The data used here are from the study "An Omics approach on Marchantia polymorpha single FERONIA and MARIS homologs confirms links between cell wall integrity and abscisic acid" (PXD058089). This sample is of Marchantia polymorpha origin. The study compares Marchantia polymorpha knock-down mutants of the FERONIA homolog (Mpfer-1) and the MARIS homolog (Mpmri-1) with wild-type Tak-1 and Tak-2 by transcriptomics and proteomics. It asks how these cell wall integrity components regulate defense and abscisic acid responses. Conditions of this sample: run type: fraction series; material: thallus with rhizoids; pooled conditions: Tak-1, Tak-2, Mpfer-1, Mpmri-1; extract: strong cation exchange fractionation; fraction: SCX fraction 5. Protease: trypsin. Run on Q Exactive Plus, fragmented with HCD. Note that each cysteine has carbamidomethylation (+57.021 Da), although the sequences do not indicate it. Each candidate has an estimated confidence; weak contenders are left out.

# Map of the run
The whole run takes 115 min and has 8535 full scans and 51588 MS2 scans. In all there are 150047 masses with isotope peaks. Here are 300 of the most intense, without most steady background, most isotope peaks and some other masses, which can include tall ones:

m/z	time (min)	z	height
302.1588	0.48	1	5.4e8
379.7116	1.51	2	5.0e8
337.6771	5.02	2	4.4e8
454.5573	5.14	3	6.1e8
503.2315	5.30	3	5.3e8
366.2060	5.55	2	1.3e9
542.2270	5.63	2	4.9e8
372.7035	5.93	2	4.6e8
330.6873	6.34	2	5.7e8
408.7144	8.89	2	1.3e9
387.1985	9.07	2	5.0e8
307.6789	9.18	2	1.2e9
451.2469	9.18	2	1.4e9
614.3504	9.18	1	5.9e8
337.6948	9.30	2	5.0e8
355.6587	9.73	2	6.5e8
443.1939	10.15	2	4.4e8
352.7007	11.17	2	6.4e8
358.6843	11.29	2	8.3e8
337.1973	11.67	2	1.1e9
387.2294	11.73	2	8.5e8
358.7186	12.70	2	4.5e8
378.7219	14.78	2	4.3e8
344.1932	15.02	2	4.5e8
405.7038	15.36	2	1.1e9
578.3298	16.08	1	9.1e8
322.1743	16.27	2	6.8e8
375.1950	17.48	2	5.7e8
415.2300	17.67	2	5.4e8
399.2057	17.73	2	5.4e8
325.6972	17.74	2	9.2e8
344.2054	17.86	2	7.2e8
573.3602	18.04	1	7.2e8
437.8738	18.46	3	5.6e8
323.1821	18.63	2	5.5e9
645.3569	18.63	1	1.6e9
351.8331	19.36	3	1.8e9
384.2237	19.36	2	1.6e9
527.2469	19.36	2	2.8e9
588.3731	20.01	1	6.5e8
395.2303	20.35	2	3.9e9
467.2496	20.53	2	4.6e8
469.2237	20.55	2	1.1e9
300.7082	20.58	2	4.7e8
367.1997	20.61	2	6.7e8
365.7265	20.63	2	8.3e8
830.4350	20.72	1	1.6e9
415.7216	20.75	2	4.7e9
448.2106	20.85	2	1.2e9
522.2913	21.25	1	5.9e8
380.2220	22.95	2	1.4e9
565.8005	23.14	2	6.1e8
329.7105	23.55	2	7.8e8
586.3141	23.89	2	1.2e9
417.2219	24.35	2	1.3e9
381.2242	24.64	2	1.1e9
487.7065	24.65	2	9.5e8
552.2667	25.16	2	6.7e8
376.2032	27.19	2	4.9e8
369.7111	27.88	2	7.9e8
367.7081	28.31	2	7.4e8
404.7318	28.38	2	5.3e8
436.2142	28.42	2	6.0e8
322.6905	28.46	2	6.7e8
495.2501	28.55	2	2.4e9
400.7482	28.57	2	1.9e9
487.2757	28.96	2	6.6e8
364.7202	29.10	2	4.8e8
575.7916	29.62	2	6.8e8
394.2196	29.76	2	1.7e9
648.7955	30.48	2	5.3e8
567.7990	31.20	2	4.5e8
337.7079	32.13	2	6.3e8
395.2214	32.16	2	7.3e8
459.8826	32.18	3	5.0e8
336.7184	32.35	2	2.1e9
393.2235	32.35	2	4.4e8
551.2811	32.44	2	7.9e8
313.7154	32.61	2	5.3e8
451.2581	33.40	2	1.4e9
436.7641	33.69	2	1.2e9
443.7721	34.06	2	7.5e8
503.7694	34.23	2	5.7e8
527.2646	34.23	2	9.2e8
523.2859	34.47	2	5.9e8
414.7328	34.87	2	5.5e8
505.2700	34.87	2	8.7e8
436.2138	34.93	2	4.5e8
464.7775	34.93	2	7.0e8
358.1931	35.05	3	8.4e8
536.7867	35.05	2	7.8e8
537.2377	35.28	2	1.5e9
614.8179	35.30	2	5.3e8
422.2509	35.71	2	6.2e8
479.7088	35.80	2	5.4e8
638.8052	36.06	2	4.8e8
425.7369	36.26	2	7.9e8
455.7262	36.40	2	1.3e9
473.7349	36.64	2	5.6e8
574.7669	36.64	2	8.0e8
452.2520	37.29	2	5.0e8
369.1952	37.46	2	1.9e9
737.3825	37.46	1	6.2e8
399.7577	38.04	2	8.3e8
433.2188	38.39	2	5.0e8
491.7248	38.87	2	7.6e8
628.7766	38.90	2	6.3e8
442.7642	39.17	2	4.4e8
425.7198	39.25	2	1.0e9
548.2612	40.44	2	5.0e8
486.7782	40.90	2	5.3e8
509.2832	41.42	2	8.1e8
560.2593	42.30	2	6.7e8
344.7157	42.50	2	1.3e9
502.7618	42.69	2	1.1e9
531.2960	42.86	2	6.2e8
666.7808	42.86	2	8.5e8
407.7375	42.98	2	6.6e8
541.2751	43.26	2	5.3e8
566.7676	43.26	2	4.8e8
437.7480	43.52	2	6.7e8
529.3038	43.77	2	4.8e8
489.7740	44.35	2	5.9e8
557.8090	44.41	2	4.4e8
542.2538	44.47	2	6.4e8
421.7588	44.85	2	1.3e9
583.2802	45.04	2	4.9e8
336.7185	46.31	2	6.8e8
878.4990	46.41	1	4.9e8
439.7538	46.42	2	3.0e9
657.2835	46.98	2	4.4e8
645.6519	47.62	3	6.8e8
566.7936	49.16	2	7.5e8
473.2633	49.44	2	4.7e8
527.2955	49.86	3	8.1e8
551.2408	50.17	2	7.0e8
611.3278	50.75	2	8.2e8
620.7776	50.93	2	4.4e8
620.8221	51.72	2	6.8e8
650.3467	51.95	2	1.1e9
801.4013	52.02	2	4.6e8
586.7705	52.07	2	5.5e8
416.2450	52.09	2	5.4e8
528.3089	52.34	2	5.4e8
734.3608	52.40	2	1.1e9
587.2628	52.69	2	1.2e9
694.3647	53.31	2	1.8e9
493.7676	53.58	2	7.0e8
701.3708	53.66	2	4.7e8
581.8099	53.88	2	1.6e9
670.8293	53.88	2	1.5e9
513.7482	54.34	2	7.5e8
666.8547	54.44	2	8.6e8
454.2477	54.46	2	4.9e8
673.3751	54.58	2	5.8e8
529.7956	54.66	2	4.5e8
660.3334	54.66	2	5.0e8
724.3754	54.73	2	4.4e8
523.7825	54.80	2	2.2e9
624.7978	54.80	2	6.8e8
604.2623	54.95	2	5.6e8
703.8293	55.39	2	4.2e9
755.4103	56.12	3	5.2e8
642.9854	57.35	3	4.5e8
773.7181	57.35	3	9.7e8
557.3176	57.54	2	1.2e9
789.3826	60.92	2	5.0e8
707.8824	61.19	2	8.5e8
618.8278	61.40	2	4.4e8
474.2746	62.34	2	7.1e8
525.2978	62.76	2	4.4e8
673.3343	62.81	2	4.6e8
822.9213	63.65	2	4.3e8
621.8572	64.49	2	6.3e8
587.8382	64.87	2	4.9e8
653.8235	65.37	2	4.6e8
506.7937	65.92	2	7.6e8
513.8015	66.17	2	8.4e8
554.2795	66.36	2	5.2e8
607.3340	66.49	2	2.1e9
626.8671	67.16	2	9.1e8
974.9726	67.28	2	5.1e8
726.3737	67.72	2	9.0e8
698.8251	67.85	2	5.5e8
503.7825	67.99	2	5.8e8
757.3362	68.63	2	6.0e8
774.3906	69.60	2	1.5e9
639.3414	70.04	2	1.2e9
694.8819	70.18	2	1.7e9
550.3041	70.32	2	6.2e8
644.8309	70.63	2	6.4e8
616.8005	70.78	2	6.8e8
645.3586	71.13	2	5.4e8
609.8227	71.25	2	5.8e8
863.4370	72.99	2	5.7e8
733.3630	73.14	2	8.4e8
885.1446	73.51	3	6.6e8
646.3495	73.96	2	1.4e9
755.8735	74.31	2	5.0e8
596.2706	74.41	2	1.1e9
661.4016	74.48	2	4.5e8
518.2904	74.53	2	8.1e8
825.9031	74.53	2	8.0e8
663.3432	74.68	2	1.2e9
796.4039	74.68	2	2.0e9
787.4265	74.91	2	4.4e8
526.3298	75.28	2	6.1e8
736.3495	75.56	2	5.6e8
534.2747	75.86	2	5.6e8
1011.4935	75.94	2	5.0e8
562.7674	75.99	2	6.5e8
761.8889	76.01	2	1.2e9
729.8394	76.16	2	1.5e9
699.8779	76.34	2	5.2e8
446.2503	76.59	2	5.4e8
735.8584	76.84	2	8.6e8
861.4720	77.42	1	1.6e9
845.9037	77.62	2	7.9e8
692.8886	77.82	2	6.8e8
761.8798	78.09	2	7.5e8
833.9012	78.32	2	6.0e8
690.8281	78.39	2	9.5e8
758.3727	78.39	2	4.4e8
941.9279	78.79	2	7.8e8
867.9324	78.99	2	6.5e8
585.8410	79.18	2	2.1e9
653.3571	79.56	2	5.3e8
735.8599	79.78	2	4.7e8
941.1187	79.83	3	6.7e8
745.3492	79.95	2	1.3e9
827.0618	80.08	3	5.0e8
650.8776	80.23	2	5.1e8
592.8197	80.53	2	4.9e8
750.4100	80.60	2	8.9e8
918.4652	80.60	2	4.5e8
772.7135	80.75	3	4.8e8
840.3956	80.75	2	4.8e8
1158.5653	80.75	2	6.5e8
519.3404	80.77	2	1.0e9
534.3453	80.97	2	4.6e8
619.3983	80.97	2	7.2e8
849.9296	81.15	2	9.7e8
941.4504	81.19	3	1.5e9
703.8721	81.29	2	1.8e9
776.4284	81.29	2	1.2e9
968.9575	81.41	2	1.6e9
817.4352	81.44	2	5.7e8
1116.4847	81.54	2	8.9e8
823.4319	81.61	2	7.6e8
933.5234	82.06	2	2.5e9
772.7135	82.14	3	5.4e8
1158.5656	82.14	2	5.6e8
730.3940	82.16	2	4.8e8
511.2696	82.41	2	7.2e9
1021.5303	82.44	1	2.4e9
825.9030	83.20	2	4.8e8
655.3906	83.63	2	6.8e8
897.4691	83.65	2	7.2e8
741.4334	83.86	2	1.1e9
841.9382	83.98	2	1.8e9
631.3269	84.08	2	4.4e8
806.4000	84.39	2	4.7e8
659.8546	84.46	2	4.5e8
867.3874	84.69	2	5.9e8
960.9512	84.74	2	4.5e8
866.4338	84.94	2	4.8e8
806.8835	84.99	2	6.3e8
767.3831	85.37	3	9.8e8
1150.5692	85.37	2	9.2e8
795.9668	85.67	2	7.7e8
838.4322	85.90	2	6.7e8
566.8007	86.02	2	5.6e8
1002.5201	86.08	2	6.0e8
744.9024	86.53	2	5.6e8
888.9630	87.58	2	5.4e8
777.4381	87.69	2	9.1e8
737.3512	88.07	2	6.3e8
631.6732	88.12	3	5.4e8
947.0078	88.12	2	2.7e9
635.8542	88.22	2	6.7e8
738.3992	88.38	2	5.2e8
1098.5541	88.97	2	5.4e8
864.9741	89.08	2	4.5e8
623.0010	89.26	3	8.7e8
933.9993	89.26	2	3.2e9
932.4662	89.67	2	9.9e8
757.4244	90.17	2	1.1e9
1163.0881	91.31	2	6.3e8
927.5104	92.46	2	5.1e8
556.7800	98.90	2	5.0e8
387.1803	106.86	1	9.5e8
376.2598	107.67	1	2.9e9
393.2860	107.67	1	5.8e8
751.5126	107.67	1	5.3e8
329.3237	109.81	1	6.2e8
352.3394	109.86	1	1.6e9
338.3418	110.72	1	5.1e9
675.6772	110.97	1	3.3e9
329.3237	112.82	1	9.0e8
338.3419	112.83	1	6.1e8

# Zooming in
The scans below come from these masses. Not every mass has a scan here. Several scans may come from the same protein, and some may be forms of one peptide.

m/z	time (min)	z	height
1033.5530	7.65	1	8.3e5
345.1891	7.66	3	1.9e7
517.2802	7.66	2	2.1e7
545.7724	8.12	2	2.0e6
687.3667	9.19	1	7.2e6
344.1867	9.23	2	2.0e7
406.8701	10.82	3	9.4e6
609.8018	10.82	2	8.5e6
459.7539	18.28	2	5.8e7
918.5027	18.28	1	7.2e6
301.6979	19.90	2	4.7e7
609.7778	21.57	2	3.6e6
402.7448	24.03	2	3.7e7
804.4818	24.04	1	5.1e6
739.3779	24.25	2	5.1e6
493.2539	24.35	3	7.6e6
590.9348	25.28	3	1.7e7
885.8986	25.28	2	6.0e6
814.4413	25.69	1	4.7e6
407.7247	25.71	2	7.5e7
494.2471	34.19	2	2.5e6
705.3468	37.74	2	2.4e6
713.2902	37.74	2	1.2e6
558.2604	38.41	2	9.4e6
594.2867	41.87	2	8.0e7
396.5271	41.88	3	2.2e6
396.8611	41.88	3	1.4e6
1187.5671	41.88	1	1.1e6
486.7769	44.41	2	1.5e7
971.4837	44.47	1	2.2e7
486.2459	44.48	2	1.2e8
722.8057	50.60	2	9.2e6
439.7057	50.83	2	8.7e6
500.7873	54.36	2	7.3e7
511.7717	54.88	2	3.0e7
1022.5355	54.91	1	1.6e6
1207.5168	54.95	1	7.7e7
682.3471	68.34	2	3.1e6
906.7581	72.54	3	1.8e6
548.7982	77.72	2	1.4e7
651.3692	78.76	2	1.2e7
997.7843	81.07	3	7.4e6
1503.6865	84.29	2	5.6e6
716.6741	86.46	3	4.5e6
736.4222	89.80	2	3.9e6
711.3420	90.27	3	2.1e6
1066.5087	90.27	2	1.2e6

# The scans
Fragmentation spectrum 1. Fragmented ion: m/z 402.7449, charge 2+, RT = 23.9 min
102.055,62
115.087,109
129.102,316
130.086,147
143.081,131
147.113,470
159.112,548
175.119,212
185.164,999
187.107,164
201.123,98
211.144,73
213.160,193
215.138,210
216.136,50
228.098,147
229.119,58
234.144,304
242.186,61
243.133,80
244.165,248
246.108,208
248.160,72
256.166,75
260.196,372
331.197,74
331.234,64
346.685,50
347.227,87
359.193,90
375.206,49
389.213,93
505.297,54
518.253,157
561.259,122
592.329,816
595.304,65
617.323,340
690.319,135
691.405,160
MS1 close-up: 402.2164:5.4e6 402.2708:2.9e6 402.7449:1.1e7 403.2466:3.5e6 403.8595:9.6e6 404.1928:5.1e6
Candidate sequences:
* LVSSAISK 0.98
Protein: EthD domain-containing protein (Mp_4g05500, A0AAF6B6N6)
Fragment assignments:
147.11  y1+
234.14  y2+
347.23  y3+
505.30  y5+
592.33  y6+
213.16  b2+
129.10  y1-H2O+
130.09  y1-NH3+
216.14  y2-H2O+
201.12  y4-NH3++
185.16  a2+
159.11  internal VS-CO
187.11  internal VS
228.10  internal SSA-H2O
246.11  internal SSA
359.19  internal SSAI

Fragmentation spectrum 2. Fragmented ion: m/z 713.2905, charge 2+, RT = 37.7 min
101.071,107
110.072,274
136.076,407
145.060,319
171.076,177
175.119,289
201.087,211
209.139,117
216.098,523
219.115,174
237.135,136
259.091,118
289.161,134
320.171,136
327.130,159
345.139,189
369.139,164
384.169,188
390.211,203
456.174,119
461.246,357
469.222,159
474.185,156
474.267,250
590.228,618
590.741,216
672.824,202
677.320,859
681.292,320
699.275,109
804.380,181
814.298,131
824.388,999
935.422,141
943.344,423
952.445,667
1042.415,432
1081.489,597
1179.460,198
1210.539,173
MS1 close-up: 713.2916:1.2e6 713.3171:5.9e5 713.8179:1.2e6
Candidate sequences:
* M[+15.9949]VHVEDDDMYR 0.99
Protein: Tyrosinase copper-binding domain-containing protein (Mp_5g21450, A0AAF6BKR9)
Fragment assignments:
175.12  y1+
469.22  y3+
699.28  y5+
814.30  y6+
943.34  y7+
1042.42  y8+
1179.46  y9+
384.17  b3+
320.17  y2-H2O+
219.12  a2+
681.29  p-CH4SO++
110.07  H immonium
136.08  Y immonium

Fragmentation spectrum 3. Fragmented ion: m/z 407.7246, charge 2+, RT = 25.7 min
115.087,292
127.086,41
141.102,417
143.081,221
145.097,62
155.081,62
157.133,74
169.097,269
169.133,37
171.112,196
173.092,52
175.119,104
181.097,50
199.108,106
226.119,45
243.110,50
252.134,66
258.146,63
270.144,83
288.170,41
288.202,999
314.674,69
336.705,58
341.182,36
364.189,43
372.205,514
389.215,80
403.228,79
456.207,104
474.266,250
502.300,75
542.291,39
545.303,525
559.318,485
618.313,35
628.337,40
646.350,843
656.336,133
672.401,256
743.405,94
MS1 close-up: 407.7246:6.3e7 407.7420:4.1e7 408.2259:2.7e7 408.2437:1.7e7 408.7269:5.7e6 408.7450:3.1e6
Candidate sequences:
* APTAADLR 0.99
Protein: Tyrosinase copper-binding domain-containing protein (Mp_5g21450, A0AAF6BKR9)
Fragment assignments:
175.12  y1+
288.20  y2+
403.23  y3+
474.27  y4+
545.30  y5+
646.35  y6+
743.41  y7+
372.21  y7++
169.10  b2+
270.14  b3+
341.18  b4+
628.34  y6-H2O+
314.67  y6-H2O++
252.13  b3-H2O+
141.10  a2+
145.10  internal TA-CO
155.08  internal TA-H2O
171.11  internal PT-CO
173.09  internal TA
181.10  internal PT-H2O
199.11  internal PT
456.21  internal PTAAD
Looks chimeric with: AALGLNQK/2 at m/z 407.74, with b2+ 143.08, y3+ 389.22, y4+ 502.30, y5+ 559.32, y6+ 672.40

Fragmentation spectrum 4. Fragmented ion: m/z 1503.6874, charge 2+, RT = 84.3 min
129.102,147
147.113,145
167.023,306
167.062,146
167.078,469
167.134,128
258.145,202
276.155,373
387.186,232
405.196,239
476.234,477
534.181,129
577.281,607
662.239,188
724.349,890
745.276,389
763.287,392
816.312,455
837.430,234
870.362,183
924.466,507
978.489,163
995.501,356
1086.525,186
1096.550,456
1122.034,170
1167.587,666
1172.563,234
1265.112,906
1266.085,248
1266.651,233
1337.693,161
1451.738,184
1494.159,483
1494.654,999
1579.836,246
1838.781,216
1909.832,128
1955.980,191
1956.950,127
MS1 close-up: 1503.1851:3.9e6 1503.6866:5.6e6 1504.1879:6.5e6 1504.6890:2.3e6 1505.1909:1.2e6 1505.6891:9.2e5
Candidate sequences: unassigned

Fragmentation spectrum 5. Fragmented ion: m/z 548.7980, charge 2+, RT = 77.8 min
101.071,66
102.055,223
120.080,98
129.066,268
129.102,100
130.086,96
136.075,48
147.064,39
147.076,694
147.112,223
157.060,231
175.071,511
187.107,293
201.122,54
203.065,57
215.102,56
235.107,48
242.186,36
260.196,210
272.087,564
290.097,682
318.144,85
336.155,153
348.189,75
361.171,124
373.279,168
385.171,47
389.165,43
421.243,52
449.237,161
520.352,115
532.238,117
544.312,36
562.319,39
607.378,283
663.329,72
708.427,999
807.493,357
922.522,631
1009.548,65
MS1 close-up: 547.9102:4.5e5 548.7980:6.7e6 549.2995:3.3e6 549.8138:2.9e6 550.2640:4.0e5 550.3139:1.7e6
Candidate sequences:
* SSDVTSFLLK 0.99
Protein: V-type proton ATPase subunit G (AXG93_1988s1240, A0A176VVJ0)
Fragment assignments:
147.11  y1+
260.20  y2+
373.28  y3+
520.35  y4+
607.38  y5+
708.43  y6+
807.49  y7+
922.52  y8+
1009.55  y9+
175.07  b2+
290.10  b3+
389.17  b4+
129.10  y1-H2O+
130.09  y1-NH3+
242.19  y2-H2O+
157.06  b2-H2O+
272.09  b3-H2O+
147.08  a2+
361.17  a4+
187.11  internal DV-CO
201.12  internal VT
203.07  internal SD
215.10  internal DV
235.11  internal SF
318.14  internal TSF-H2O
336.16  internal TSF
348.19  internal SFL
449.24  internal TSFL
120.08  F immonium

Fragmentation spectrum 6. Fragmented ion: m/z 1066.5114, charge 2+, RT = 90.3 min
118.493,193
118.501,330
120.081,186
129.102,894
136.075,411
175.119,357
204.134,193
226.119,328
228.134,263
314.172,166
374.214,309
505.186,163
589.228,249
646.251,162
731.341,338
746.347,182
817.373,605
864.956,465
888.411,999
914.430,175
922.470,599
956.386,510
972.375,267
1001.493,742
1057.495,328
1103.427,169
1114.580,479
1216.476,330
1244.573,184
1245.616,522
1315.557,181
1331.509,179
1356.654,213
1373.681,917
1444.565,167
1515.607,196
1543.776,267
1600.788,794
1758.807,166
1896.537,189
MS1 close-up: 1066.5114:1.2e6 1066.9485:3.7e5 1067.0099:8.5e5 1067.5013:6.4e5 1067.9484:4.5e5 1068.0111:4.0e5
Candidate sequences:
* [+42.0106]-MDDKGGIQMLLAAEQDAQR 0.99
Protein: V-type proton ATPase subunit G (AXG93_1988s1240, A0A176VVJ0)
Fragment assignments:
175.12  y1+
374.21  y3+
746.35  y6+
817.37  y7+
888.41  y8+
1001.49  y9+
1114.58  y10+
1245.62  y11+
1373.68  y12+
1543.78  y14+
1600.79  y15+
864.96  y16++
922.47  y17++
589.23  b5+
646.25  b6+
1758.81  b16+
1356.65  y12-NH3+
1057.50  p-H2O++
228.13  internal GGI

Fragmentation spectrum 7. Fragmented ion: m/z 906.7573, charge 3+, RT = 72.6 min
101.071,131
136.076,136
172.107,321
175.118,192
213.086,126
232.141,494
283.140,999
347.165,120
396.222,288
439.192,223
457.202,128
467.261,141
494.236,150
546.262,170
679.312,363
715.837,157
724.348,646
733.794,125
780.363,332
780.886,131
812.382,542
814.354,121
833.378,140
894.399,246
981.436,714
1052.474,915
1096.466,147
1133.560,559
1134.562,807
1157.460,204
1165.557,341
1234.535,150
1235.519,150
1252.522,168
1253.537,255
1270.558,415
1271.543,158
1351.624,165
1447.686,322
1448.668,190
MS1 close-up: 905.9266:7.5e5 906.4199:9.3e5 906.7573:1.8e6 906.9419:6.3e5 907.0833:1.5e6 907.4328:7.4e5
Candidate sequences:
* GPNSTPSSNEGELPGQIASNTGQFDGR via the M+1 peak 0.99
Protein: Exportin-4 (Mp_6g21410, A0AAF6BUI1)
Fragment assignments:
175.12  y1+
232.14  y2+
347.17  y3+
494.24  y4+
679.31  y6+
780.36  y7+
894.40  y8+
981.44  y9+
1052.47  y10+
1165.56  y11+
1447.69  y14+
724.35  y14++
780.89  y15++
457.20  b5+
1157.46  b12+
1270.56  b13+
715.84  y14-NH3++
439.19  b5-H2O+
1252.52  b13-H2O+
1253.54  b13-NH3+
283.14  internal PGQ
396.22  internal LPGQ
467.26  internal PGQIA
101.07  Q immonium

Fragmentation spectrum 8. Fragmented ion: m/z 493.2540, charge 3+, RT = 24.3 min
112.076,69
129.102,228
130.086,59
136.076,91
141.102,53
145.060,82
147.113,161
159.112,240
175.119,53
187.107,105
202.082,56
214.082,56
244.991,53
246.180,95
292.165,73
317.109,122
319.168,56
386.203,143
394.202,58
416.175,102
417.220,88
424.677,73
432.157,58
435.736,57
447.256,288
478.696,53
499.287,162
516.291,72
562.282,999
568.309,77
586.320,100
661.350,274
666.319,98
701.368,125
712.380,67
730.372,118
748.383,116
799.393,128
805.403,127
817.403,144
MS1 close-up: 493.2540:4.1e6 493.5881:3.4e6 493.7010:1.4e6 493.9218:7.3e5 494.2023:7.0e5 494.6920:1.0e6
Candidate sequences:
* KQELSSGSVDSNVK 0.99
Protein: V-type proton ATPase subunit G (AXG93_1988s1240, A0A176VVJ0)
Fragment assignments:
147.11  y1+
246.18  y2+
447.26  y4+
562.28  y5+
661.35  y6+
748.38  y7+
805.40  y8+
386.20  b3+
499.29  b4+
586.32  b5+
730.37  b7+
817.40  b8+
666.32  b13++
129.10  y1-H2O+
130.09  y1-NH3+
394.20  y8-H2O++
568.31  b5-H2O+
799.39  b8-H2O+
145.06  internal SG
159.11  internal SV-CO
187.11  internal SV
202.08  internal SN
317.11  internal DSN
416.18  internal VDSN

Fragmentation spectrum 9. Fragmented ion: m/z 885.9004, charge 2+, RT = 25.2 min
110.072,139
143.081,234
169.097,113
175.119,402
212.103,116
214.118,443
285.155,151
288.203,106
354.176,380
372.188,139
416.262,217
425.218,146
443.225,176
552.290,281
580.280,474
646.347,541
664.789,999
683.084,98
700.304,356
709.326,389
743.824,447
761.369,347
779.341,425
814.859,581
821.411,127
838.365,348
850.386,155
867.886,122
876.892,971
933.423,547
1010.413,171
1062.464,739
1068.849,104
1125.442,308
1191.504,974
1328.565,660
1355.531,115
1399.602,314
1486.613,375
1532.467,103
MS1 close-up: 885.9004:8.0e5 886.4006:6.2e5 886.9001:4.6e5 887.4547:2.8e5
Candidate sequences:
* AAAASAHEEGDDTEQLR 0.99
Protein: Exportin-4 (Mp_6g21410, A0AAF6BUI1)
Fragment assignments:
175.12  y1+
288.20  y2+
416.26  y3+
646.35  y5+
761.37  y6+
933.42  y8+
1062.46  y9+
1191.50  y10+
1328.57  y11+
664.79  y11++
1399.60  y12+
700.30  y12++
743.82  y13++
779.34  y14++
814.86  y15++
850.39  y16++
143.08  b2+
214.12  b3+
285.16  b4+
372.19  b5+
443.23  b6+
580.28  b7+
709.33  b8+
838.37  b9+
1010.41  b11+
1125.44  b12+
1355.53  b14+
354.18  b5-H2O+
425.22  b6-H2O+
552.29  a7+
876.89  p-H2O++
110.07  H immonium

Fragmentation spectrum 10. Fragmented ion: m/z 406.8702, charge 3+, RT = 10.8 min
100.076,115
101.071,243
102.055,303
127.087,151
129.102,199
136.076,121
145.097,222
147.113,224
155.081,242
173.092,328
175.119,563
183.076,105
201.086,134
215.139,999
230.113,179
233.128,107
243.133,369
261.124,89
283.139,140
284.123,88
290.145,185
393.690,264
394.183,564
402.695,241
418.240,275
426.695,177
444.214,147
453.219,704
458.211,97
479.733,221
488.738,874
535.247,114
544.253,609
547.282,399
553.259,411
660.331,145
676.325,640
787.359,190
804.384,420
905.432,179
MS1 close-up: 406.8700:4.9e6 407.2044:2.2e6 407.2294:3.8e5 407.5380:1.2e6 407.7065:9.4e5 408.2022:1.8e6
Candidate sequences:
* LEATQEEKDR 0.99
Protein: a variant or close relative of Tyrosinase copper-binding domain-containing protein (Mp_5g21450, A0AAF6BKR9)
Fragment assignments:
175.12  y1+
290.15  y2+
418.24  y3+
547.28  y4+
676.33  y5+
804.38  y6+
402.70  y6++
905.43  y7+
453.22  y7++
488.74  y8++
553.26  y9++
243.13  b2+
787.36  y6-NH3+
393.69  y6-H2O++
394.18  y6-NH3++
444.21  y7-H2O++
479.73  y8-H2O++
544.25  y9-H2O++
215.14  a2+
145.10  internal AT-CO
155.08  internal AT-H2O
173.09  internal AT
183.08  internal EA-H2O
201.09  internal EA
230.11  internal TQ
101.07  Q immonium
102.06  E immonium

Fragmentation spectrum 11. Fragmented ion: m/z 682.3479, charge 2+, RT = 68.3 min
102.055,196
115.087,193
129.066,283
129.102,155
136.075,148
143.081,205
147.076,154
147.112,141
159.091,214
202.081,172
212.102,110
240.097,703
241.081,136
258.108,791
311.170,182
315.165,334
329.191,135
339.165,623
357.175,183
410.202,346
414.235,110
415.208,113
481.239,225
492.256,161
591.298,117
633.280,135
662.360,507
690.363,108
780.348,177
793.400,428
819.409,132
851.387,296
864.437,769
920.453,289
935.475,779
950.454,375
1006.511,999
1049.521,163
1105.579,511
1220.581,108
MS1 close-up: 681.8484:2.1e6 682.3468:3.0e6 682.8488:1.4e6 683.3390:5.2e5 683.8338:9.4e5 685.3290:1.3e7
Candidate sequences:
* NSLVVAFGEEGGGK 0.98
Protein: Exportin-4 (Mp_6g21410, A0AAF6BUI1)
Fragment assignments:
147.11  y1+
633.28  y7+
780.35  y8+
851.39  y9+
950.45  y10+
1049.52  y11+
202.08  b2+
315.17  b3+
414.24  b4+
129.10  y1-H2O+
102.06  E immonium
Looks chimeric with: EQVAAAMGIYGPR/2 at m/z 681.85, with b2+ 258.11, y3+ 329.19, b3+ 357.18, y4+ 492.26, y6+ 662.36, y7+ 793.40, y8+ 864.44, y9+ 935.48, y10+ 1006.51, y11+ 1105.58

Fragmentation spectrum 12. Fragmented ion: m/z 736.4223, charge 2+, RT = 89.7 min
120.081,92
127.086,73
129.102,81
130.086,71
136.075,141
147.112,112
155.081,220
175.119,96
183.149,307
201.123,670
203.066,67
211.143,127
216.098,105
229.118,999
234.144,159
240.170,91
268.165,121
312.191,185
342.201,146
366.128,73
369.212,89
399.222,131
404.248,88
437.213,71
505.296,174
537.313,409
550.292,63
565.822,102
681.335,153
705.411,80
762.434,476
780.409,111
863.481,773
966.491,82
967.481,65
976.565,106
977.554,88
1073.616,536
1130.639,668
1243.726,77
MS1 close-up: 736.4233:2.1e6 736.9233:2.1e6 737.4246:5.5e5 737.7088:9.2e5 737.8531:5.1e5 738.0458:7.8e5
Candidate sequences:
* DLLGPITGSITGLSK 0.99
Protein: Exportin-4 (Mp_6g21410, A0AAF6BUI1)
Fragment assignments:
147.11  y1+
234.14  y2+
404.25  y4+
505.30  y5+
705.41  y7+
762.43  y8+
863.48  y9+
976.57  y10+
1073.62  y11+
537.31  y11++
1130.64  y12+
565.82  y12++
1243.73  y13+
229.12  b2+
342.20  b3+
399.22  b4+
129.10  y1-H2O+
130.09  y1-NH3+
201.12  a2+
127.09  internal GP-CO
155.08  internal GP
183.15  internal PI-CO
211.14  internal PI
268.17  internal LGP
312.19  internal PIT
369.21  internal GPIT

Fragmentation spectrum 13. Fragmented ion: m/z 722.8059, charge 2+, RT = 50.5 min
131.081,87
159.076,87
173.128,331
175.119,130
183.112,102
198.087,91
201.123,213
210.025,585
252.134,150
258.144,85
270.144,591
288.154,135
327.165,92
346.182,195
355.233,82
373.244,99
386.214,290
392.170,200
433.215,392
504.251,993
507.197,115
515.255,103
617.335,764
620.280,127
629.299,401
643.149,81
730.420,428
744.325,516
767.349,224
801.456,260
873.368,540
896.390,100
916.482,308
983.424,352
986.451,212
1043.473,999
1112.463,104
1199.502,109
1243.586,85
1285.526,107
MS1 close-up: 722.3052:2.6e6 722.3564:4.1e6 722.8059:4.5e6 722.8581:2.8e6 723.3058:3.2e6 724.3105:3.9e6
Candidate sequences:
* SGTSESEFLDGCR 0.90
Protein: Exportin-4 (Mp_6g21410, A0AAF6BUI1)
Fragment assignments:
175.12  y1+
392.17  y3+
507.20  y4+
620.28  y5+
767.35  y6+
896.39  y7+
983.42  y8+
1112.46  y9+
1199.50  y10+

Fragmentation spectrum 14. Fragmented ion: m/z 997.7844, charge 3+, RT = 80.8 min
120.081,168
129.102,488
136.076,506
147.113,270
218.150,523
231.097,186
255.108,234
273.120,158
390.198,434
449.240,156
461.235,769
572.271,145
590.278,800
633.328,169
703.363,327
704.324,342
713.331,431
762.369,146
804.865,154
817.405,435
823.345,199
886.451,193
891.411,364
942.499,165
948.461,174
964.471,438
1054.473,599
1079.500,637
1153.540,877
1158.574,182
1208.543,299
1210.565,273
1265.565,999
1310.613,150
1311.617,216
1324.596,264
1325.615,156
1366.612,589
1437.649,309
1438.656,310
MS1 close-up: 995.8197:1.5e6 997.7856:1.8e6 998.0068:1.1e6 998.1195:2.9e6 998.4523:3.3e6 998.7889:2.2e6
Candidate sequences:
* KFELDEEYVGNTEATGEDFNIEAGDAK 0.99
Protein: Large ribosomal subunit protein uL18 C-terminal eukaryotes domain-containing protein (AXG93_406s1560, A0A176VBC0)
Fragment assignments:
147.11  y1+
218.15  y2+
390.20  y4+
461.24  y5+
590.28  y6+
703.36  y7+
817.41  y8+
964.47  y9+
1079.50  y10+
1208.54  y11+
1265.57  y12+
1366.61  y13+
1437.65  y14+
633.33  b5+
762.37  b6+
891.41  b7+
1054.47  b8+
1153.54  b9+
1210.57  b10+
1324.60  b11+
713.33  b12++
129.10  y1-H2O+
572.27  y6-H2O+
704.32  b12-H2O++
804.87  b14-NH3++
231.10  internal TE
255.11  internal GNT-H2O
273.12  internal GNT
120.08  F immonium
136.08  Y immonium
1438.66  y14+ M+1

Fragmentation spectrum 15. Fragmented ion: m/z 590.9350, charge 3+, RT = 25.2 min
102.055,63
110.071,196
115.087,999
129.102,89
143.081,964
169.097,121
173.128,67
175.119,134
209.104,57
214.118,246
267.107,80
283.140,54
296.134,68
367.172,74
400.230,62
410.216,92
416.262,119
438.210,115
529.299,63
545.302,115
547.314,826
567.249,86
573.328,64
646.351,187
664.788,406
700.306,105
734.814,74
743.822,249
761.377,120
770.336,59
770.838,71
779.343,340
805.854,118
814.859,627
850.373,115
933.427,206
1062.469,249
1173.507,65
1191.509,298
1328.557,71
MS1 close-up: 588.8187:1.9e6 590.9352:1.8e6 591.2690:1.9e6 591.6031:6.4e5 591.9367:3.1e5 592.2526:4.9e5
The same neutral mass as scan 9, in a different charge state and at about the same time. Shared peaks include scan 9's y9+, y10+, y11++, y12++, y13++, y14++, y15++ and y16++.
Candidate sequences:
* AAAASAHEEGDDTEQLR 0.99
Protein: Exportin-4 (Mp_6g21410, A0AAF6BUI1)
Fragment assignments:
175.12  y1+
416.26  y3+
545.30  y4+
646.35  y5+
761.38  y6+
933.43  y8+
1062.47  y9+
1191.51  y10+
664.79  y11++
700.31  y12++
743.82  y13++
779.34  y14++
814.86  y15++
850.37  y16++
143.08  b2+
214.12  b3+
1173.51  y10-H2O+
734.81  y13-H2O++
770.34  y14-H2O++
805.85  y15-H2O++
115.09  a2+
209.10  internal AH
267.11  internal HE
296.13  internal SAH
367.17  internal ASAH
102.06  E immonium
110.07  H immonium
770.84  y14-H2O++ M+1

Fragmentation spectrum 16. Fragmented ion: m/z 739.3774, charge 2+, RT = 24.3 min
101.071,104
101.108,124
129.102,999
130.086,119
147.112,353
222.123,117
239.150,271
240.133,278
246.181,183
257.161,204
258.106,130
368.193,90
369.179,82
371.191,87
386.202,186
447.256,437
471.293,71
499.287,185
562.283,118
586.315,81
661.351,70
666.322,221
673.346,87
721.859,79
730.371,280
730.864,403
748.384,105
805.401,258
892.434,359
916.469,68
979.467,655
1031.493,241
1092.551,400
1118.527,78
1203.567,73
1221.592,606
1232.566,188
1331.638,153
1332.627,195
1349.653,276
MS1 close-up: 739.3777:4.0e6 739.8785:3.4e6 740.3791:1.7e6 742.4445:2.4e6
The same neutral mass as scan 8, at another charge and at about the same time. The peaks in common include that scan's b13++, y1+, y2+, y4+, y5+, y6+, y7+ and y8+.
Candidate sequences:
* KQELSSGSVDSNVK 0.99
Protein: V-type proton ATPase subunit G (AXG93_1988s1240, A0A176VVJ0)
Fragment assignments:
147.11  y1+
246.18  y2+
447.26  y4+
562.28  y5+
661.35  y6+
748.38  y7+
805.40  y8+
892.43  y9+
979.47  y10+
1092.55  y11+
1221.59  y12+
1349.65  y13+
257.16  b2+
386.20  b3+
499.29  b4+
586.32  b5+
673.35  b6+
730.37  b7+
916.47  b9+
1031.49  b10+
1118.53  b11+
1232.57  b12+
1331.64  b13+
666.32  b13++
129.10  y1-H2O+
130.09  y1-NH3+
1332.63  y13-NH3+
239.15  b2-H2O+
240.13  b2-NH3+
368.19  b3-H2O+
369.18  b3-NH3+
101.11  a1+
471.29  a4+
730.86  p-NH3++
258.11  internal QE
371.19  internal QEL
101.07  Q immonium

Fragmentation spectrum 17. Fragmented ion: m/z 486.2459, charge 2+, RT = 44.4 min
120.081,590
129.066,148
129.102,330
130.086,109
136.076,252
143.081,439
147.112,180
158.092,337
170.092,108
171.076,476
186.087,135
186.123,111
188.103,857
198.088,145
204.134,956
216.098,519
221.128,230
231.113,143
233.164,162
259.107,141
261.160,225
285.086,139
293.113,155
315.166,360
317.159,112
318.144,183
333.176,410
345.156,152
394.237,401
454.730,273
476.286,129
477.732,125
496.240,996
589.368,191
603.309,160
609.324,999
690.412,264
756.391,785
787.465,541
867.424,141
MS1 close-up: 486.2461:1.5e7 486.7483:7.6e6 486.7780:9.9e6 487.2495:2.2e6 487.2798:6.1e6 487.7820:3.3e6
Candidate sequences:
* NTFLYEGK 0.99
Protein: Tyrosinase copper-binding domain-containing protein (Mp_5g21450, A0AAF6BKR9)
Fragment assignments:
147.11  y1+
204.13  y2+
333.18  y3+
496.24  y4+
609.32  y5+
756.39  y6+
216.10  b2+
129.10  y1-H2O+
130.09  y1-NH3+
186.12  y2-H2O+
315.17  y3-H2O+
198.09  b2-H2O+
345.16  b3-H2O+
188.10  a2+
477.73  p-NH3++
233.16  internal FL-CO
261.16  internal FL
293.11  internal YE
120.08  F immonium
136.08  Y immonium

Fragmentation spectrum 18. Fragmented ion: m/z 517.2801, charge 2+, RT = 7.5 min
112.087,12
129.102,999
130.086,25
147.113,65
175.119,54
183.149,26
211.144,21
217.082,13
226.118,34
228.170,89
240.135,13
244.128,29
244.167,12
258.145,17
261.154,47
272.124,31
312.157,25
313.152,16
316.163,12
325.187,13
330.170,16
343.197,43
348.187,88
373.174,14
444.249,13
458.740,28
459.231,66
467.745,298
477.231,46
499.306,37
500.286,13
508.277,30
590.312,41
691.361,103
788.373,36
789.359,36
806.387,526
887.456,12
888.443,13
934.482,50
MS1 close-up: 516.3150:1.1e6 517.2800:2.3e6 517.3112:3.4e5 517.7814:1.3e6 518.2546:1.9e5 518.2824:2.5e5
Candidate sequences:
* VKDTLESNK 0.99
Protein: Tyrosinase copper-binding domain-containing protein (Mp_5g21450, A0AAF6BKR9)
Fragment assignments:
147.11  y1+
261.15  y2+
348.19  y3+
477.23  y4+
590.31  y5+
691.36  y6+
806.39  y7+
934.48  y8+
467.75  y8++
228.17  b2+
343.20  b3+
444.25  b4+
129.10  y1-H2O+
130.09  y1-NH3+
244.13  y2-NH3+
788.37  y7-H2O+
789.36  y7-NH3+
458.74  y8-H2O++
459.23  y8-NH3++
211.14  b2-NH3+
325.19  b3-H2O+
508.28  p-H2O++
217.08  internal DT

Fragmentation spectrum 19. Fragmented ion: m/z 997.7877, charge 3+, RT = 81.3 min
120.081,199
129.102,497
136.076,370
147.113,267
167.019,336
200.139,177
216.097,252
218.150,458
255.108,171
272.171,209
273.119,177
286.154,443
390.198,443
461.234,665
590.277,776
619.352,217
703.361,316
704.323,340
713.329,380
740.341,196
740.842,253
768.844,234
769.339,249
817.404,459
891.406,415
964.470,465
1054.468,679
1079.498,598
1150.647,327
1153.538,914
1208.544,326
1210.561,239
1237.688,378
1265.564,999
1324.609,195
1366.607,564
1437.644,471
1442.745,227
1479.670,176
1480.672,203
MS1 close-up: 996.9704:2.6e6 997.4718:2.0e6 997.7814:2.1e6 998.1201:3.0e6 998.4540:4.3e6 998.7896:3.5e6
The same precursor as scan 14. Recurring here: that scan's y7+, y8+, y9+, y10+, y11+, y12+, y13+ and y14+.
Candidate sequences:
* KFELDEEYVGNTEATGEDFNIEAGDAK 0.99
Protein: Large ribosomal subunit protein uL18 C-terminal eukaryotes domain-containing protein (AXG93_406s1560, A0A176VBC0)
Fragment assignments:
147.11  y1+
218.15  y2+
390.20  y4+
461.23  y5+
590.28  y6+
703.36  y7+
817.40  y8+
964.47  y9+
1079.50  y10+
1208.54  y11+
1265.56  y12+
1366.61  y13+
1437.64  y14+
891.41  b7+
1054.47  b8+
1153.54  b9+
1210.56  b10+
1324.61  b11+
713.33  b12++
129.10  y1-H2O+
200.14  y2-H2O+
704.32  b12-H2O++
768.84  b13-H2O++
769.34  b13-NH3++
216.10  internal NT
255.11  internal GNT-H2O
273.12  internal GNT
120.08  F immonium
136.08  Y immonium

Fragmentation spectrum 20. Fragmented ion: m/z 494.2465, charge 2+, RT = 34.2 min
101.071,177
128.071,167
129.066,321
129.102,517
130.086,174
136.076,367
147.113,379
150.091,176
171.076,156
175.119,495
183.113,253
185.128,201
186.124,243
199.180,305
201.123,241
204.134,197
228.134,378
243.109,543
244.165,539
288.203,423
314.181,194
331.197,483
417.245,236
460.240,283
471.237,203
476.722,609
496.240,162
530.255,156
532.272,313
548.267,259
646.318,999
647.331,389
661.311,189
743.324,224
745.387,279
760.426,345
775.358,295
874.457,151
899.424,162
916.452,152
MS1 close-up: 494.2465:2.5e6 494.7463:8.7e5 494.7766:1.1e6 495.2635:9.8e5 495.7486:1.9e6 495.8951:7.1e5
Candidate sequences:
* AGNVWESPK 0.99
Protein: BPL/LPL catalytic domain-containing protein (AXG93_1962s1570, A0A176WDN0)
Fragment assignments:
147.11  y1+
244.17  y2+
331.20  y3+
460.24  y4+
646.32  y5+
745.39  y6+
916.45  y8+
129.07  b2+
243.11  b3+
129.10  y1-H2O+
130.09  y1-NH3+
899.42  y8-NH3+
101.07  a2+

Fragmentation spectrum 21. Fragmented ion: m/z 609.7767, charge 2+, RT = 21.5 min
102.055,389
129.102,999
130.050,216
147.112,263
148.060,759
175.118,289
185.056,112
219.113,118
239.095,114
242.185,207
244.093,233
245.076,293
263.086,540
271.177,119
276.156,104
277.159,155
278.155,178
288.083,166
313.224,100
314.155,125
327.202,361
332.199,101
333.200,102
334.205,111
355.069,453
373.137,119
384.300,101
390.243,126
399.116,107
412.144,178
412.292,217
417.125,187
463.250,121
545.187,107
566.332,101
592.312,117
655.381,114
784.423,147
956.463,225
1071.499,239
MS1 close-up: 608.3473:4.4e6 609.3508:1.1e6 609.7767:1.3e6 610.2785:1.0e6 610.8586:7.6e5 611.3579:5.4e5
Candidate sequences:
* LKAVNEEGDDE 0.99
Protein: Large ribosomal subunit protein uL18 C-terminal eukaryotes domain-containing protein (AXG93_406s1560, A0A176VBC0)
Fragment assignments:
148.06  y1+
263.09  y2+
242.19  b2+
313.22  b3+
412.29  b4+
655.38  b6+
784.42  b7+
956.46  b9+
1071.50  b10+
130.05  y1-H2O+
245.08  y2-H2O+
417.13  y4-H2O+
384.30  a4+
288.08  internal GDD
373.14  internal NEE
102.06  E immonium

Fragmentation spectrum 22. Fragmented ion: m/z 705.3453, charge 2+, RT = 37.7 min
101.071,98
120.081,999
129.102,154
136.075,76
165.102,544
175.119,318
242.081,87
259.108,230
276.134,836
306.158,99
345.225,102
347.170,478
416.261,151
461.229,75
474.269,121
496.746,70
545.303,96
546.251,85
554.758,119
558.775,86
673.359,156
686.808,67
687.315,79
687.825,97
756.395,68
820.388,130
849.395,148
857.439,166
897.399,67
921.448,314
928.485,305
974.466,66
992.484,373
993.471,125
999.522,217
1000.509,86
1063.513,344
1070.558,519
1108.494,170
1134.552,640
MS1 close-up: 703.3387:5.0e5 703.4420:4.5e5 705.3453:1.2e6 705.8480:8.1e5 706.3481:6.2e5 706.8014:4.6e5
Candidate sequences:
* FQAAATM[+15.9949]QEAAVR 0.99
Protein: Exportin-4 (Mp_6g21410, A0AAF6BUI1)
Fragment assignments:
175.12  y1+
345.23  y3+
416.26  y4+
545.30  y5+
673.36  y6+
820.39  y7+
921.45  y8+
461.23  y8++
992.48  y9+
496.75  y9++
1063.51  y10+
1134.55  y11+
276.13  b2+
347.17  b3+
756.40  y7-CH4SO+
928.49  y9-CH4SO+
974.47  y9-H2O+
999.52  y10-CH4SO+
1070.56  y11-CH4SO+
558.78  y11-H2O++
259.11  b2-NH3+
101.07  Q immonium
120.08  F immonium

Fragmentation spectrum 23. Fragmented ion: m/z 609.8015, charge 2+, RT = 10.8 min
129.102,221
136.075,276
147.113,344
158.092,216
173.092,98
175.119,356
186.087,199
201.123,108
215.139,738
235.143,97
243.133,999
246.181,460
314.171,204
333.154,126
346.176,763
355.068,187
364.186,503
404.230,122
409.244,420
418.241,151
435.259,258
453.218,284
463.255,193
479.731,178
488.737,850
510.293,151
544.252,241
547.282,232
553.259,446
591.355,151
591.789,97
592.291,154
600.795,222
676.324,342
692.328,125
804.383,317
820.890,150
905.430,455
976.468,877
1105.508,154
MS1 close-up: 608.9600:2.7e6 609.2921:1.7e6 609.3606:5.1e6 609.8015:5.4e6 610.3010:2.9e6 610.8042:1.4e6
The same neutral mass as scan 10, at another charge and at about the same time. Shared peaks include scan 10's y3+, y4+, y5+, y6+, y7+, y7++, y8++ and y9++.
Candidate sequences:
* LEATQEEKDR 0.99
Protein: a variant or close relative of Tyrosinase copper-binding domain-containing protein (Mp_5g21450, A0AAF6BKR9)
Fragment assignments:
175.12  y1+
418.24  y3+
547.28  y4+
676.32  y5+
804.38  y6+
905.43  y7+
453.22  y7++
976.47  y8+
488.74  y8++
1105.51  y9+
553.26  y9++
243.13  b2+
314.17  b3+
158.09  y1-NH3+
479.73  y8-H2O++
544.25  y9-H2O++
215.14  a2+
600.80  p-H2O++
173.09  internal AT

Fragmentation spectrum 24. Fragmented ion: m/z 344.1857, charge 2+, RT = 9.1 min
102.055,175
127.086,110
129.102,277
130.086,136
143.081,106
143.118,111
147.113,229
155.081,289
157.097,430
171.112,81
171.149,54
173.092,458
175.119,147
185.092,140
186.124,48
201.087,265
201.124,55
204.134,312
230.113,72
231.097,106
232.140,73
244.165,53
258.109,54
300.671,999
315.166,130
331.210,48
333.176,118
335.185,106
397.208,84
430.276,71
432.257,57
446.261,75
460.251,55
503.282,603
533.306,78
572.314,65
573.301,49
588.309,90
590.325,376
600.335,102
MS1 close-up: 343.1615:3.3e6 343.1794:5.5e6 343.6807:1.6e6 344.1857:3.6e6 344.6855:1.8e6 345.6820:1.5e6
Candidate sequences:
* SPGLEGK 0.99
Protein: EthD domain-containing protein (Mp_4g05500, A0AAF6B6N6)
Fragment assignments:
147.11  y1+
204.13  y2+
333.18  y3+
446.26  y4+
503.28  y5+
600.34  y6+
300.67  y6++
185.09  b2+
129.10  y1-H2O+
130.09  y1-NH3+
186.12  y2-H2O+
315.17  y3-H2O+
157.10  a2+
335.19  p-H2O++
127.09  internal PG-CO
143.12  internal GL-CO
155.08  internal PG
171.11  internal GL
397.21  internal PGLE
102.06  E immonium

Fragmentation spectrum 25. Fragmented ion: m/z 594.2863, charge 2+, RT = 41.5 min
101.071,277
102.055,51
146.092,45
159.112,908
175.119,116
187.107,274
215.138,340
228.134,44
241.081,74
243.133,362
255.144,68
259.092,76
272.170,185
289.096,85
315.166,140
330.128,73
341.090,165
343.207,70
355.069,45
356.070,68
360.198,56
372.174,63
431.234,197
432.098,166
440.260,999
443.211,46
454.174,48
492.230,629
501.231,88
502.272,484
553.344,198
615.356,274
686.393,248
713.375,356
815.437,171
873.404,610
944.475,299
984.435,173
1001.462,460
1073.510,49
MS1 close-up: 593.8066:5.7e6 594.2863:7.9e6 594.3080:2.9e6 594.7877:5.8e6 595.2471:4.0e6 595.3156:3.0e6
Candidate sequences:
* SVQCCLPAPR 0.99
Protein: Tyrosinase copper-binding domain-containing protein (Mp_5g21450, A0AAF6BKR9)
Fragment assignments:
175.12  y1+
272.17  y2+
343.21  y3+
440.26  y4+
553.34  y5+
713.38  y6+
873.40  y7+
1001.46  y8+
501.23  y8++
187.11  b2+
315.17  b3+
255.14  y2-NH3+
984.44  y8-NH3+
159.11  a2+
228.13  internal VQ
289.10  internal QC
101.07  Q immonium
Looks chimeric with: LEEEAIAAANR/2 at m/z 593.81, with b2+ 243.13, y3+ 360.20, b3+ 372.17, y4+ 431.23, y5+ 502.27, y6+ 615.36, y7+ 686.39, y8+ 815.44, y9+ 944.48

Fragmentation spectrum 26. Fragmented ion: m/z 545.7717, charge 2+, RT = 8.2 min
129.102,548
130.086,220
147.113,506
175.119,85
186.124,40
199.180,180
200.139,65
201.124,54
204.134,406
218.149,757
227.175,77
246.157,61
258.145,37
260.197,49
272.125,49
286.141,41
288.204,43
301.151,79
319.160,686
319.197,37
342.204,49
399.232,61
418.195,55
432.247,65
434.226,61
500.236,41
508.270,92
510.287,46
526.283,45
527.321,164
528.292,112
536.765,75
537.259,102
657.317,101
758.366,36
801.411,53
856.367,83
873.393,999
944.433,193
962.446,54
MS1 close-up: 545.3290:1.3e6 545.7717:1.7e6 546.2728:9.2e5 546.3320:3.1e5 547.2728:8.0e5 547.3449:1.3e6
Candidate sequences:
* RLEEETDAK 0.99
Protein: V-type proton ATPase subunit G (AXG93_1988s1240, A0A176VVJ0)
Fragment assignments:
147.11  y1+
218.15  y2+
434.23  y4+
399.23  b3+
657.32  b5+
758.37  b6+
873.39  b7+
944.43  b8+
129.10  y1-H2O+
130.09  y1-NH3+
200.14  y2-H2O+
201.12  y2-NH3+
856.37  b7-NH3+
536.77  p-H2O++
537.26  p-NH3++

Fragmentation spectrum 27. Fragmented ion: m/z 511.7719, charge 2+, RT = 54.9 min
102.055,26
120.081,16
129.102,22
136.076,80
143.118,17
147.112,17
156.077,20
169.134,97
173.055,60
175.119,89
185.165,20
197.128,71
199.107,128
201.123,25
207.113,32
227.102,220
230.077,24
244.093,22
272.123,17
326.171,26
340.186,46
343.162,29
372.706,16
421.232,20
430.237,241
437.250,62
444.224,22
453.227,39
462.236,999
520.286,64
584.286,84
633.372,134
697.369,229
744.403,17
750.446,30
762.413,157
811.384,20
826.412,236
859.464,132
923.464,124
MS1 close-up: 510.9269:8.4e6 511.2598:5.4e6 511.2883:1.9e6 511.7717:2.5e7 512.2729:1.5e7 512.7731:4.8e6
Candidate sequences:
* VPELM[+15.9949]YVR 0.99
Protein: Tyrosinase copper-binding domain-containing protein (Mp_5g21450, A0AAF6BKR9)
Fragment assignments:
175.12  y1+
437.25  y3+
584.29  y4+
697.37  y5+
826.41  y6+
923.46  y7+
462.24  y7++
197.13  b2+
326.17  b3+
520.29  y4-CH4SO+
633.37  y5-CH4SO+
762.41  y6-CH4SO+
859.46  y7-CH4SO+
430.24  y7-CH4SO++
453.23  y7-H2O++
169.13  a2+
199.11  internal PE-CO
227.10  internal PE
340.19  internal PEL
102.06  E immonium
136.08  Y immonium

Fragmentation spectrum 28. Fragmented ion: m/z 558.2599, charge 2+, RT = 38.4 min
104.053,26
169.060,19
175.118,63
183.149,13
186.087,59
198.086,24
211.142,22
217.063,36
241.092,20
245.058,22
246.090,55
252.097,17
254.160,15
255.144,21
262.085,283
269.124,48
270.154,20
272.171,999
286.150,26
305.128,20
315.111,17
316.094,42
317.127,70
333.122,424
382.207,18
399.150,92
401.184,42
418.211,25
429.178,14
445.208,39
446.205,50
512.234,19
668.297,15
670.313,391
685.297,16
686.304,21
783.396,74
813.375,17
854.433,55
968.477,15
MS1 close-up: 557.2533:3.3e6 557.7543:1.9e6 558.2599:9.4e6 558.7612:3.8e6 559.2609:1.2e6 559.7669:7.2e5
Candidate sequences:
* M[+15.9949]NALPADDPR 0.99
Protein: Tyrosinase copper-binding domain-containing protein (Mp_5g21450, A0AAF6BKR9)
Fragment assignments:
175.12  y1+
272.17  y2+
670.31  y6+
783.40  y7+
854.43  y8+
968.48  y9+
262.09  b2+
333.12  b3+
446.21  b4+
254.16  y2-H2O+
255.14  y2-NH3+
198.09  b2-CH4SO+
245.06  b2-NH3+
269.12  b3-CH4SO+
315.11  b3-H2O+
316.09  b3-NH3+
382.21  b4-CH4SO+
429.18  b4-NH3+
305.13  a3+
418.21  a4+
183.15  internal LP-CO
186.09  internal NA
211.14  internal LP
399.15  internal PADD
104.05  M immonium

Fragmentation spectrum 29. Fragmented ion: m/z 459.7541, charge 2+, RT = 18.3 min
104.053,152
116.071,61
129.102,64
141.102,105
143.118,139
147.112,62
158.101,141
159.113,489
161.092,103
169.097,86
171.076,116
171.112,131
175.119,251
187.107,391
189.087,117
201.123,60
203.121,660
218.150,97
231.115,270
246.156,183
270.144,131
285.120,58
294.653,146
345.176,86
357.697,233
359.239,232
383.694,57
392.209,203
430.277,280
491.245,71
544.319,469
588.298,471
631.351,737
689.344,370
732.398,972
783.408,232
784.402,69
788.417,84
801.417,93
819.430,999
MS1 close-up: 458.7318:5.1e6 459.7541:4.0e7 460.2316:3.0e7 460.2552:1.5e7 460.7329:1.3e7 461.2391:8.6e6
Candidate sequences:
* VSTSNAIAR 0.99
Protein: a variant or close relative of Tyrosinase copper-binding domain-containing protein (Mp_5g21450, A0AAF6BKR9)
Fragment assignments:
175.12  y1+
246.16  y2+
359.24  y3+
430.28  y4+
544.32  y5+
631.35  y6+
732.40  y7+
819.43  y8+
187.11  b2+
357.70  y7-H2O++
801.42  y8-H2O+
169.10  b2-H2O+
270.14  b3-H2O+
159.11  a2+
161.09  internal ST-CO
171.08  internal ST-H2O
189.09  internal ST

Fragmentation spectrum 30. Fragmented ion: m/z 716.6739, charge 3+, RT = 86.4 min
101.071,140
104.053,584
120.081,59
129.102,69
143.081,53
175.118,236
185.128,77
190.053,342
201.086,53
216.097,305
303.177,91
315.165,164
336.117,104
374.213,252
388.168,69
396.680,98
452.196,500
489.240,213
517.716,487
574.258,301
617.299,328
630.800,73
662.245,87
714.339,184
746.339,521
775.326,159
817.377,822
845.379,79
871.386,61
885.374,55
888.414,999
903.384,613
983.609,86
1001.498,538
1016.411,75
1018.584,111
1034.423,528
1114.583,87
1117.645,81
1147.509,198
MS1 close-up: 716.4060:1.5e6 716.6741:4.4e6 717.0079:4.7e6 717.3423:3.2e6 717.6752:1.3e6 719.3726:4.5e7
Relative to scan 6, this peptide measures about 15.99 Da heavier. Shared peaks include that scan's y1+, y3+, y6+, y7+, y8+, y9+ and y10+. Moved by the same mass: that scan's b6+ to 662.25.
Candidate sequences:
* [+42.0106]-M[+15.9949]DDKGGIQMLLAAEQDAQR 0.99
Protein: V-type proton ATPase subunit G (AXG93_1988s1240, A0A176VVJ0)
Fragment assignments:
175.12  y1+
303.18  y2+
374.21  y3+
489.24  y4+
617.30  y5+
746.34  y6+
817.38  y7+
888.41  y8+
1001.50  y9+
1114.58  y10+
190.05  b1+
662.25  b6+
775.33  b7+
388.17  b7++
903.38  b8+
452.20  b8++
1034.42  b9+
517.72  b9++
1147.51  b10+
574.26  b10++
630.80  b11++
871.39  y8-NH3+
885.37  b8-H2O+
1016.41  b9-H2O+
143.08  internal AA
185.13  internal LA
201.09  internal AE
101.07  Q immonium
104.05  M immonium

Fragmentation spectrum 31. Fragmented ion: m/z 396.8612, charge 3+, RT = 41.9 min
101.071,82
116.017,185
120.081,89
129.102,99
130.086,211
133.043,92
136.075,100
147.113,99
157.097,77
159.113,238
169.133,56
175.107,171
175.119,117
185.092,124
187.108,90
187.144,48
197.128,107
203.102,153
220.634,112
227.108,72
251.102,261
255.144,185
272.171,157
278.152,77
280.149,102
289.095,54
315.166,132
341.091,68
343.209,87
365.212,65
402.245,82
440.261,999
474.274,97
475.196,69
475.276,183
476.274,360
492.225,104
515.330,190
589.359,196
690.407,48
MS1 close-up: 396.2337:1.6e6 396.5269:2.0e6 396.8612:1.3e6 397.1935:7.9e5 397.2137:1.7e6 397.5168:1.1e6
Candidate sequences:
* SVQCCLPAPR via the M+1 peak 0.99
Protein: Tyrosinase copper-binding domain-containing protein (Mp_5g21450, A0AAF6BKR9)
Fragment assignments:
175.12  y1+
272.17  y2+
343.21  y3+
440.26  y4+
220.63  y4++
187.11  b2+
315.17  b3+
475.20  b4+
255.14  y2-NH3+
159.11  a2+
101.07  Q immonium
133.04  C(cam) immonium

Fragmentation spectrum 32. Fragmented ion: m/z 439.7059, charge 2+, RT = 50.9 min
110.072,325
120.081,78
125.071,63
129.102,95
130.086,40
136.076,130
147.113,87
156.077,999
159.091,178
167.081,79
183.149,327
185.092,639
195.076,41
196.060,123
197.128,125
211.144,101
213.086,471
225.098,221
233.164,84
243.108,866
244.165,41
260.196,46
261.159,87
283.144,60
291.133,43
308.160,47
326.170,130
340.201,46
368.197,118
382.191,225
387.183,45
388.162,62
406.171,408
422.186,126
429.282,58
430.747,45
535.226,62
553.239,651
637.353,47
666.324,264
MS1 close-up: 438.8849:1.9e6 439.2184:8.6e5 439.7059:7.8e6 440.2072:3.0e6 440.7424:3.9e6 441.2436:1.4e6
Candidate sequences:
* DPIFYSH 0.65
* DPLFYSH 0.30
These differ only by I and L, which have the same mass.
Protein: Tyrosinase copper-binding domain-containing protein (Mp_5g21450, A0AAF6BKR9)
Fragment assignments under the best match:
156.08  y1+
243.11  y2+
406.17  y3+
553.24  y4+
666.32  y5+
382.19  y6++
213.09  b2+
326.17  b3+
225.10  y2-H2O+
388.16  y3-H2O+
535.23  y4-H2O+
195.08  b2-H2O+
308.16  b3-H2O+
185.09  a2+
183.15  internal PI-CO
211.14  internal PI
233.16  internal IF-CO
261.16  internal IF
110.07  H immonium
120.08  F immonium
136.08  Y immonium

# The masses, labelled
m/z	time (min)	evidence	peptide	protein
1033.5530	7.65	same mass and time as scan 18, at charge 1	VKDTLESNK	Tyrosinase copper-binding domain-containing protein (A0AAF6BKR9)
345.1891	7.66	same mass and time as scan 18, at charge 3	VKDTLESNK	Tyrosinase copper-binding domain-containing protein (A0AAF6BKR9)
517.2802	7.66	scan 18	VKDTLESNK	Tyrosinase copper-binding domain-containing protein (A0AAF6BKR9)
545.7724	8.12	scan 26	RLEEETDAK	V-type proton ATPase subunit G (A0A176VVJ0)
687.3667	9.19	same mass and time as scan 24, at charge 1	SPGLEGK	EthD domain-containing protein (A0AAF6B6N6)
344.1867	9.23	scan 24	SPGLEGK	EthD domain-containing protein (A0AAF6B6N6)
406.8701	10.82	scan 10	LEATQEEKDR	a variant or close relative of Tyrosinase copper-binding domain-containing protein (A0AAF6BKR9)
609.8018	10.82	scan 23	LEATQEEKDR	a variant or close relative of Tyrosinase copper-binding domain-containing protein (A0AAF6BKR9)
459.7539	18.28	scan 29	VSTSNAIAR	a variant or close relative of Tyrosinase copper-binding domain-containing protein (A0AAF6BKR9)
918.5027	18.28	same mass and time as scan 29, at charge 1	VSTSNAIAR	a variant or close relative of Tyrosinase copper-binding domain-containing protein (A0AAF6BKR9)
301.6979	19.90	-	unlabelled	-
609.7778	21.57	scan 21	LKAVNEEGDDE	Large ribosomal subunit protein uL18 C-terminal eukaryotes domain-containing protein (A0A176VBC0)
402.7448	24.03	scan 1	LVSSAISK	EthD domain-containing protein (A0AAF6B6N6)
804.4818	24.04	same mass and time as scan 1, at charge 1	LVSSAISK	EthD domain-containing protein (A0AAF6B6N6)
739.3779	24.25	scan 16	KQELSSGSVDSNVK	V-type proton ATPase subunit G (A0A176VVJ0)
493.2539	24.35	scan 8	KQELSSGSVDSNVK	V-type proton ATPase subunit G (A0A176VVJ0)
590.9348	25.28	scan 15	AAAASAHEEGDDTEQLR	Exportin-4 (A0AAF6BUI1)
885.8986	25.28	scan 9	AAAASAHEEGDDTEQLR	Exportin-4 (A0AAF6BUI1)
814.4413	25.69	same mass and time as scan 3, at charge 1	APTAADLR	Tyrosinase copper-binding domain-containing protein (A0AAF6BKR9)
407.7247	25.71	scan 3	APTAADLR	Tyrosinase copper-binding domain-containing protein (A0AAF6BKR9)
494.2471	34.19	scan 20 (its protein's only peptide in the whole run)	AGNVWESPK	BPL/LPL catalytic domain-containing protein (A0A176WDN0) (rests on one peptide)
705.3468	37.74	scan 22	FQAAATM[+15.9949]QEAAVR	Exportin-4 (A0AAF6BUI1)
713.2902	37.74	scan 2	M[+15.9949]VHVEDDDMYR	Tyrosinase copper-binding domain-containing protein (A0AAF6BKR9)
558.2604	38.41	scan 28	M[+15.9949]NALPADDPR	Tyrosinase copper-binding domain-containing protein (A0AAF6BKR9)
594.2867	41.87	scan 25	SVQCCLPAPR	Tyrosinase copper-binding domain-containing protein (A0AAF6BKR9)
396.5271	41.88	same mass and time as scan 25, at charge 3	SVQCCLPAPR	Tyrosinase copper-binding domain-containing protein (A0AAF6BKR9)
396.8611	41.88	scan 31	SVQCCLPAPR via the M+1 peak	Tyrosinase copper-binding domain-containing protein (A0AAF6BKR9)
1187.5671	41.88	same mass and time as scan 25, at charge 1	SVQCCLPAPR	Tyrosinase copper-binding domain-containing protein (A0AAF6BKR9)
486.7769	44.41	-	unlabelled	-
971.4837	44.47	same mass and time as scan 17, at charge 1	NTFLYEGK	Tyrosinase copper-binding domain-containing protein (A0AAF6BKR9)
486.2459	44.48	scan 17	NTFLYEGK	Tyrosinase copper-binding domain-containing protein (A0AAF6BKR9)
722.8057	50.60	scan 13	SGTSESEFLDGCR	Exportin-4 (A0AAF6BUI1)
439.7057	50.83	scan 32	DPIFYSH (I or L uncertain)	Tyrosinase copper-binding domain-containing protein (A0AAF6BKR9)
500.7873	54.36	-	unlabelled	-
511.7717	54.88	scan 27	VPELM[+15.9949]YVR	Tyrosinase copper-binding domain-containing protein (A0AAF6BKR9)
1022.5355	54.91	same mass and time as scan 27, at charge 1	VPELM[+15.9949]YVR	Tyrosinase copper-binding domain-containing protein (A0AAF6BKR9)
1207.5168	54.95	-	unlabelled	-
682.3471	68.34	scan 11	NSLVVAFGEEGGGK	Exportin-4 (A0AAF6BUI1)
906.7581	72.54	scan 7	GPNSTPSSNEGELPGQIASNTGQFDGR via the M+1 peak	Exportin-4 (A0AAF6BUI1)
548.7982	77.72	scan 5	SSDVTSFLLK	V-type proton ATPase subunit G (A0A176VVJ0)
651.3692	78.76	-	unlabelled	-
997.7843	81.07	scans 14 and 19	KFELDEEYVGNTEATGEDFNIEAGDAK	Large ribosomal subunit protein uL18 C-terminal eukaryotes domain-containing protein (A0A176VBC0)
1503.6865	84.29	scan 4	unlabelled	-
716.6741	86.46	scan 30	[+42.0106]-M[+15.9949]DDKGGIQMLLAAEQDAQR	V-type proton ATPase subunit G (A0A176VVJ0)
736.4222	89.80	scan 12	DLLGPITGSITGLSK	Exportin-4 (A0AAF6BUI1)
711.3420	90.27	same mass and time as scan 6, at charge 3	[+42.0106]-MDDKGGIQMLLAAEQDAQR	V-type proton ATPase subunit G (A0A176VVJ0)
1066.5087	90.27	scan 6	[+42.0106]-MDDKGGIQMLLAAEQDAQR	V-type proton ATPase subunit G (A0A176VVJ0)

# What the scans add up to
- Scans 1 and 24: 2 peptides of EthD domain-containing protein (Mp_4g05500, A0AAF6B6N6). These scans cover residues 31-37 and 100-107 of its 282 residues.
- Scans 2, 3, 10, 17, 18, 23, 25, 27, 28, 29, 31 and 32: 10 peptides of Tyrosinase copper-binding domain-containing protein (Mp_5g21450, A0AAF6BKR9) or of its close relatives.
- Scans 5, 6, 8, 16, 26 and 30: 4 peptides of V-type proton ATPase subunit G (AXG93_1988s1240, A0A176VVJ0). These scans cover residues 1-19, 57-79 and 91-100 of its 107 residues.
- Scans 7, 9, 11, 12, 13, 15 and 22: 6 peptides of Exportin-4 (Mp_6g21410, A0AAF6BUI1). These scans cover residues 75-87, 386-398, 499-515, 663-703 and 802-816 of its 1193 residues.
- Scans 14, 19 and 21: 2 peptides of Large ribosomal subunit protein uL18 C-terminal eukaryotes domain-containing protein (AXG93_406s1560, A0A176VBC0). These scans cover residues 136-162 and 308-318 of its 318 residues.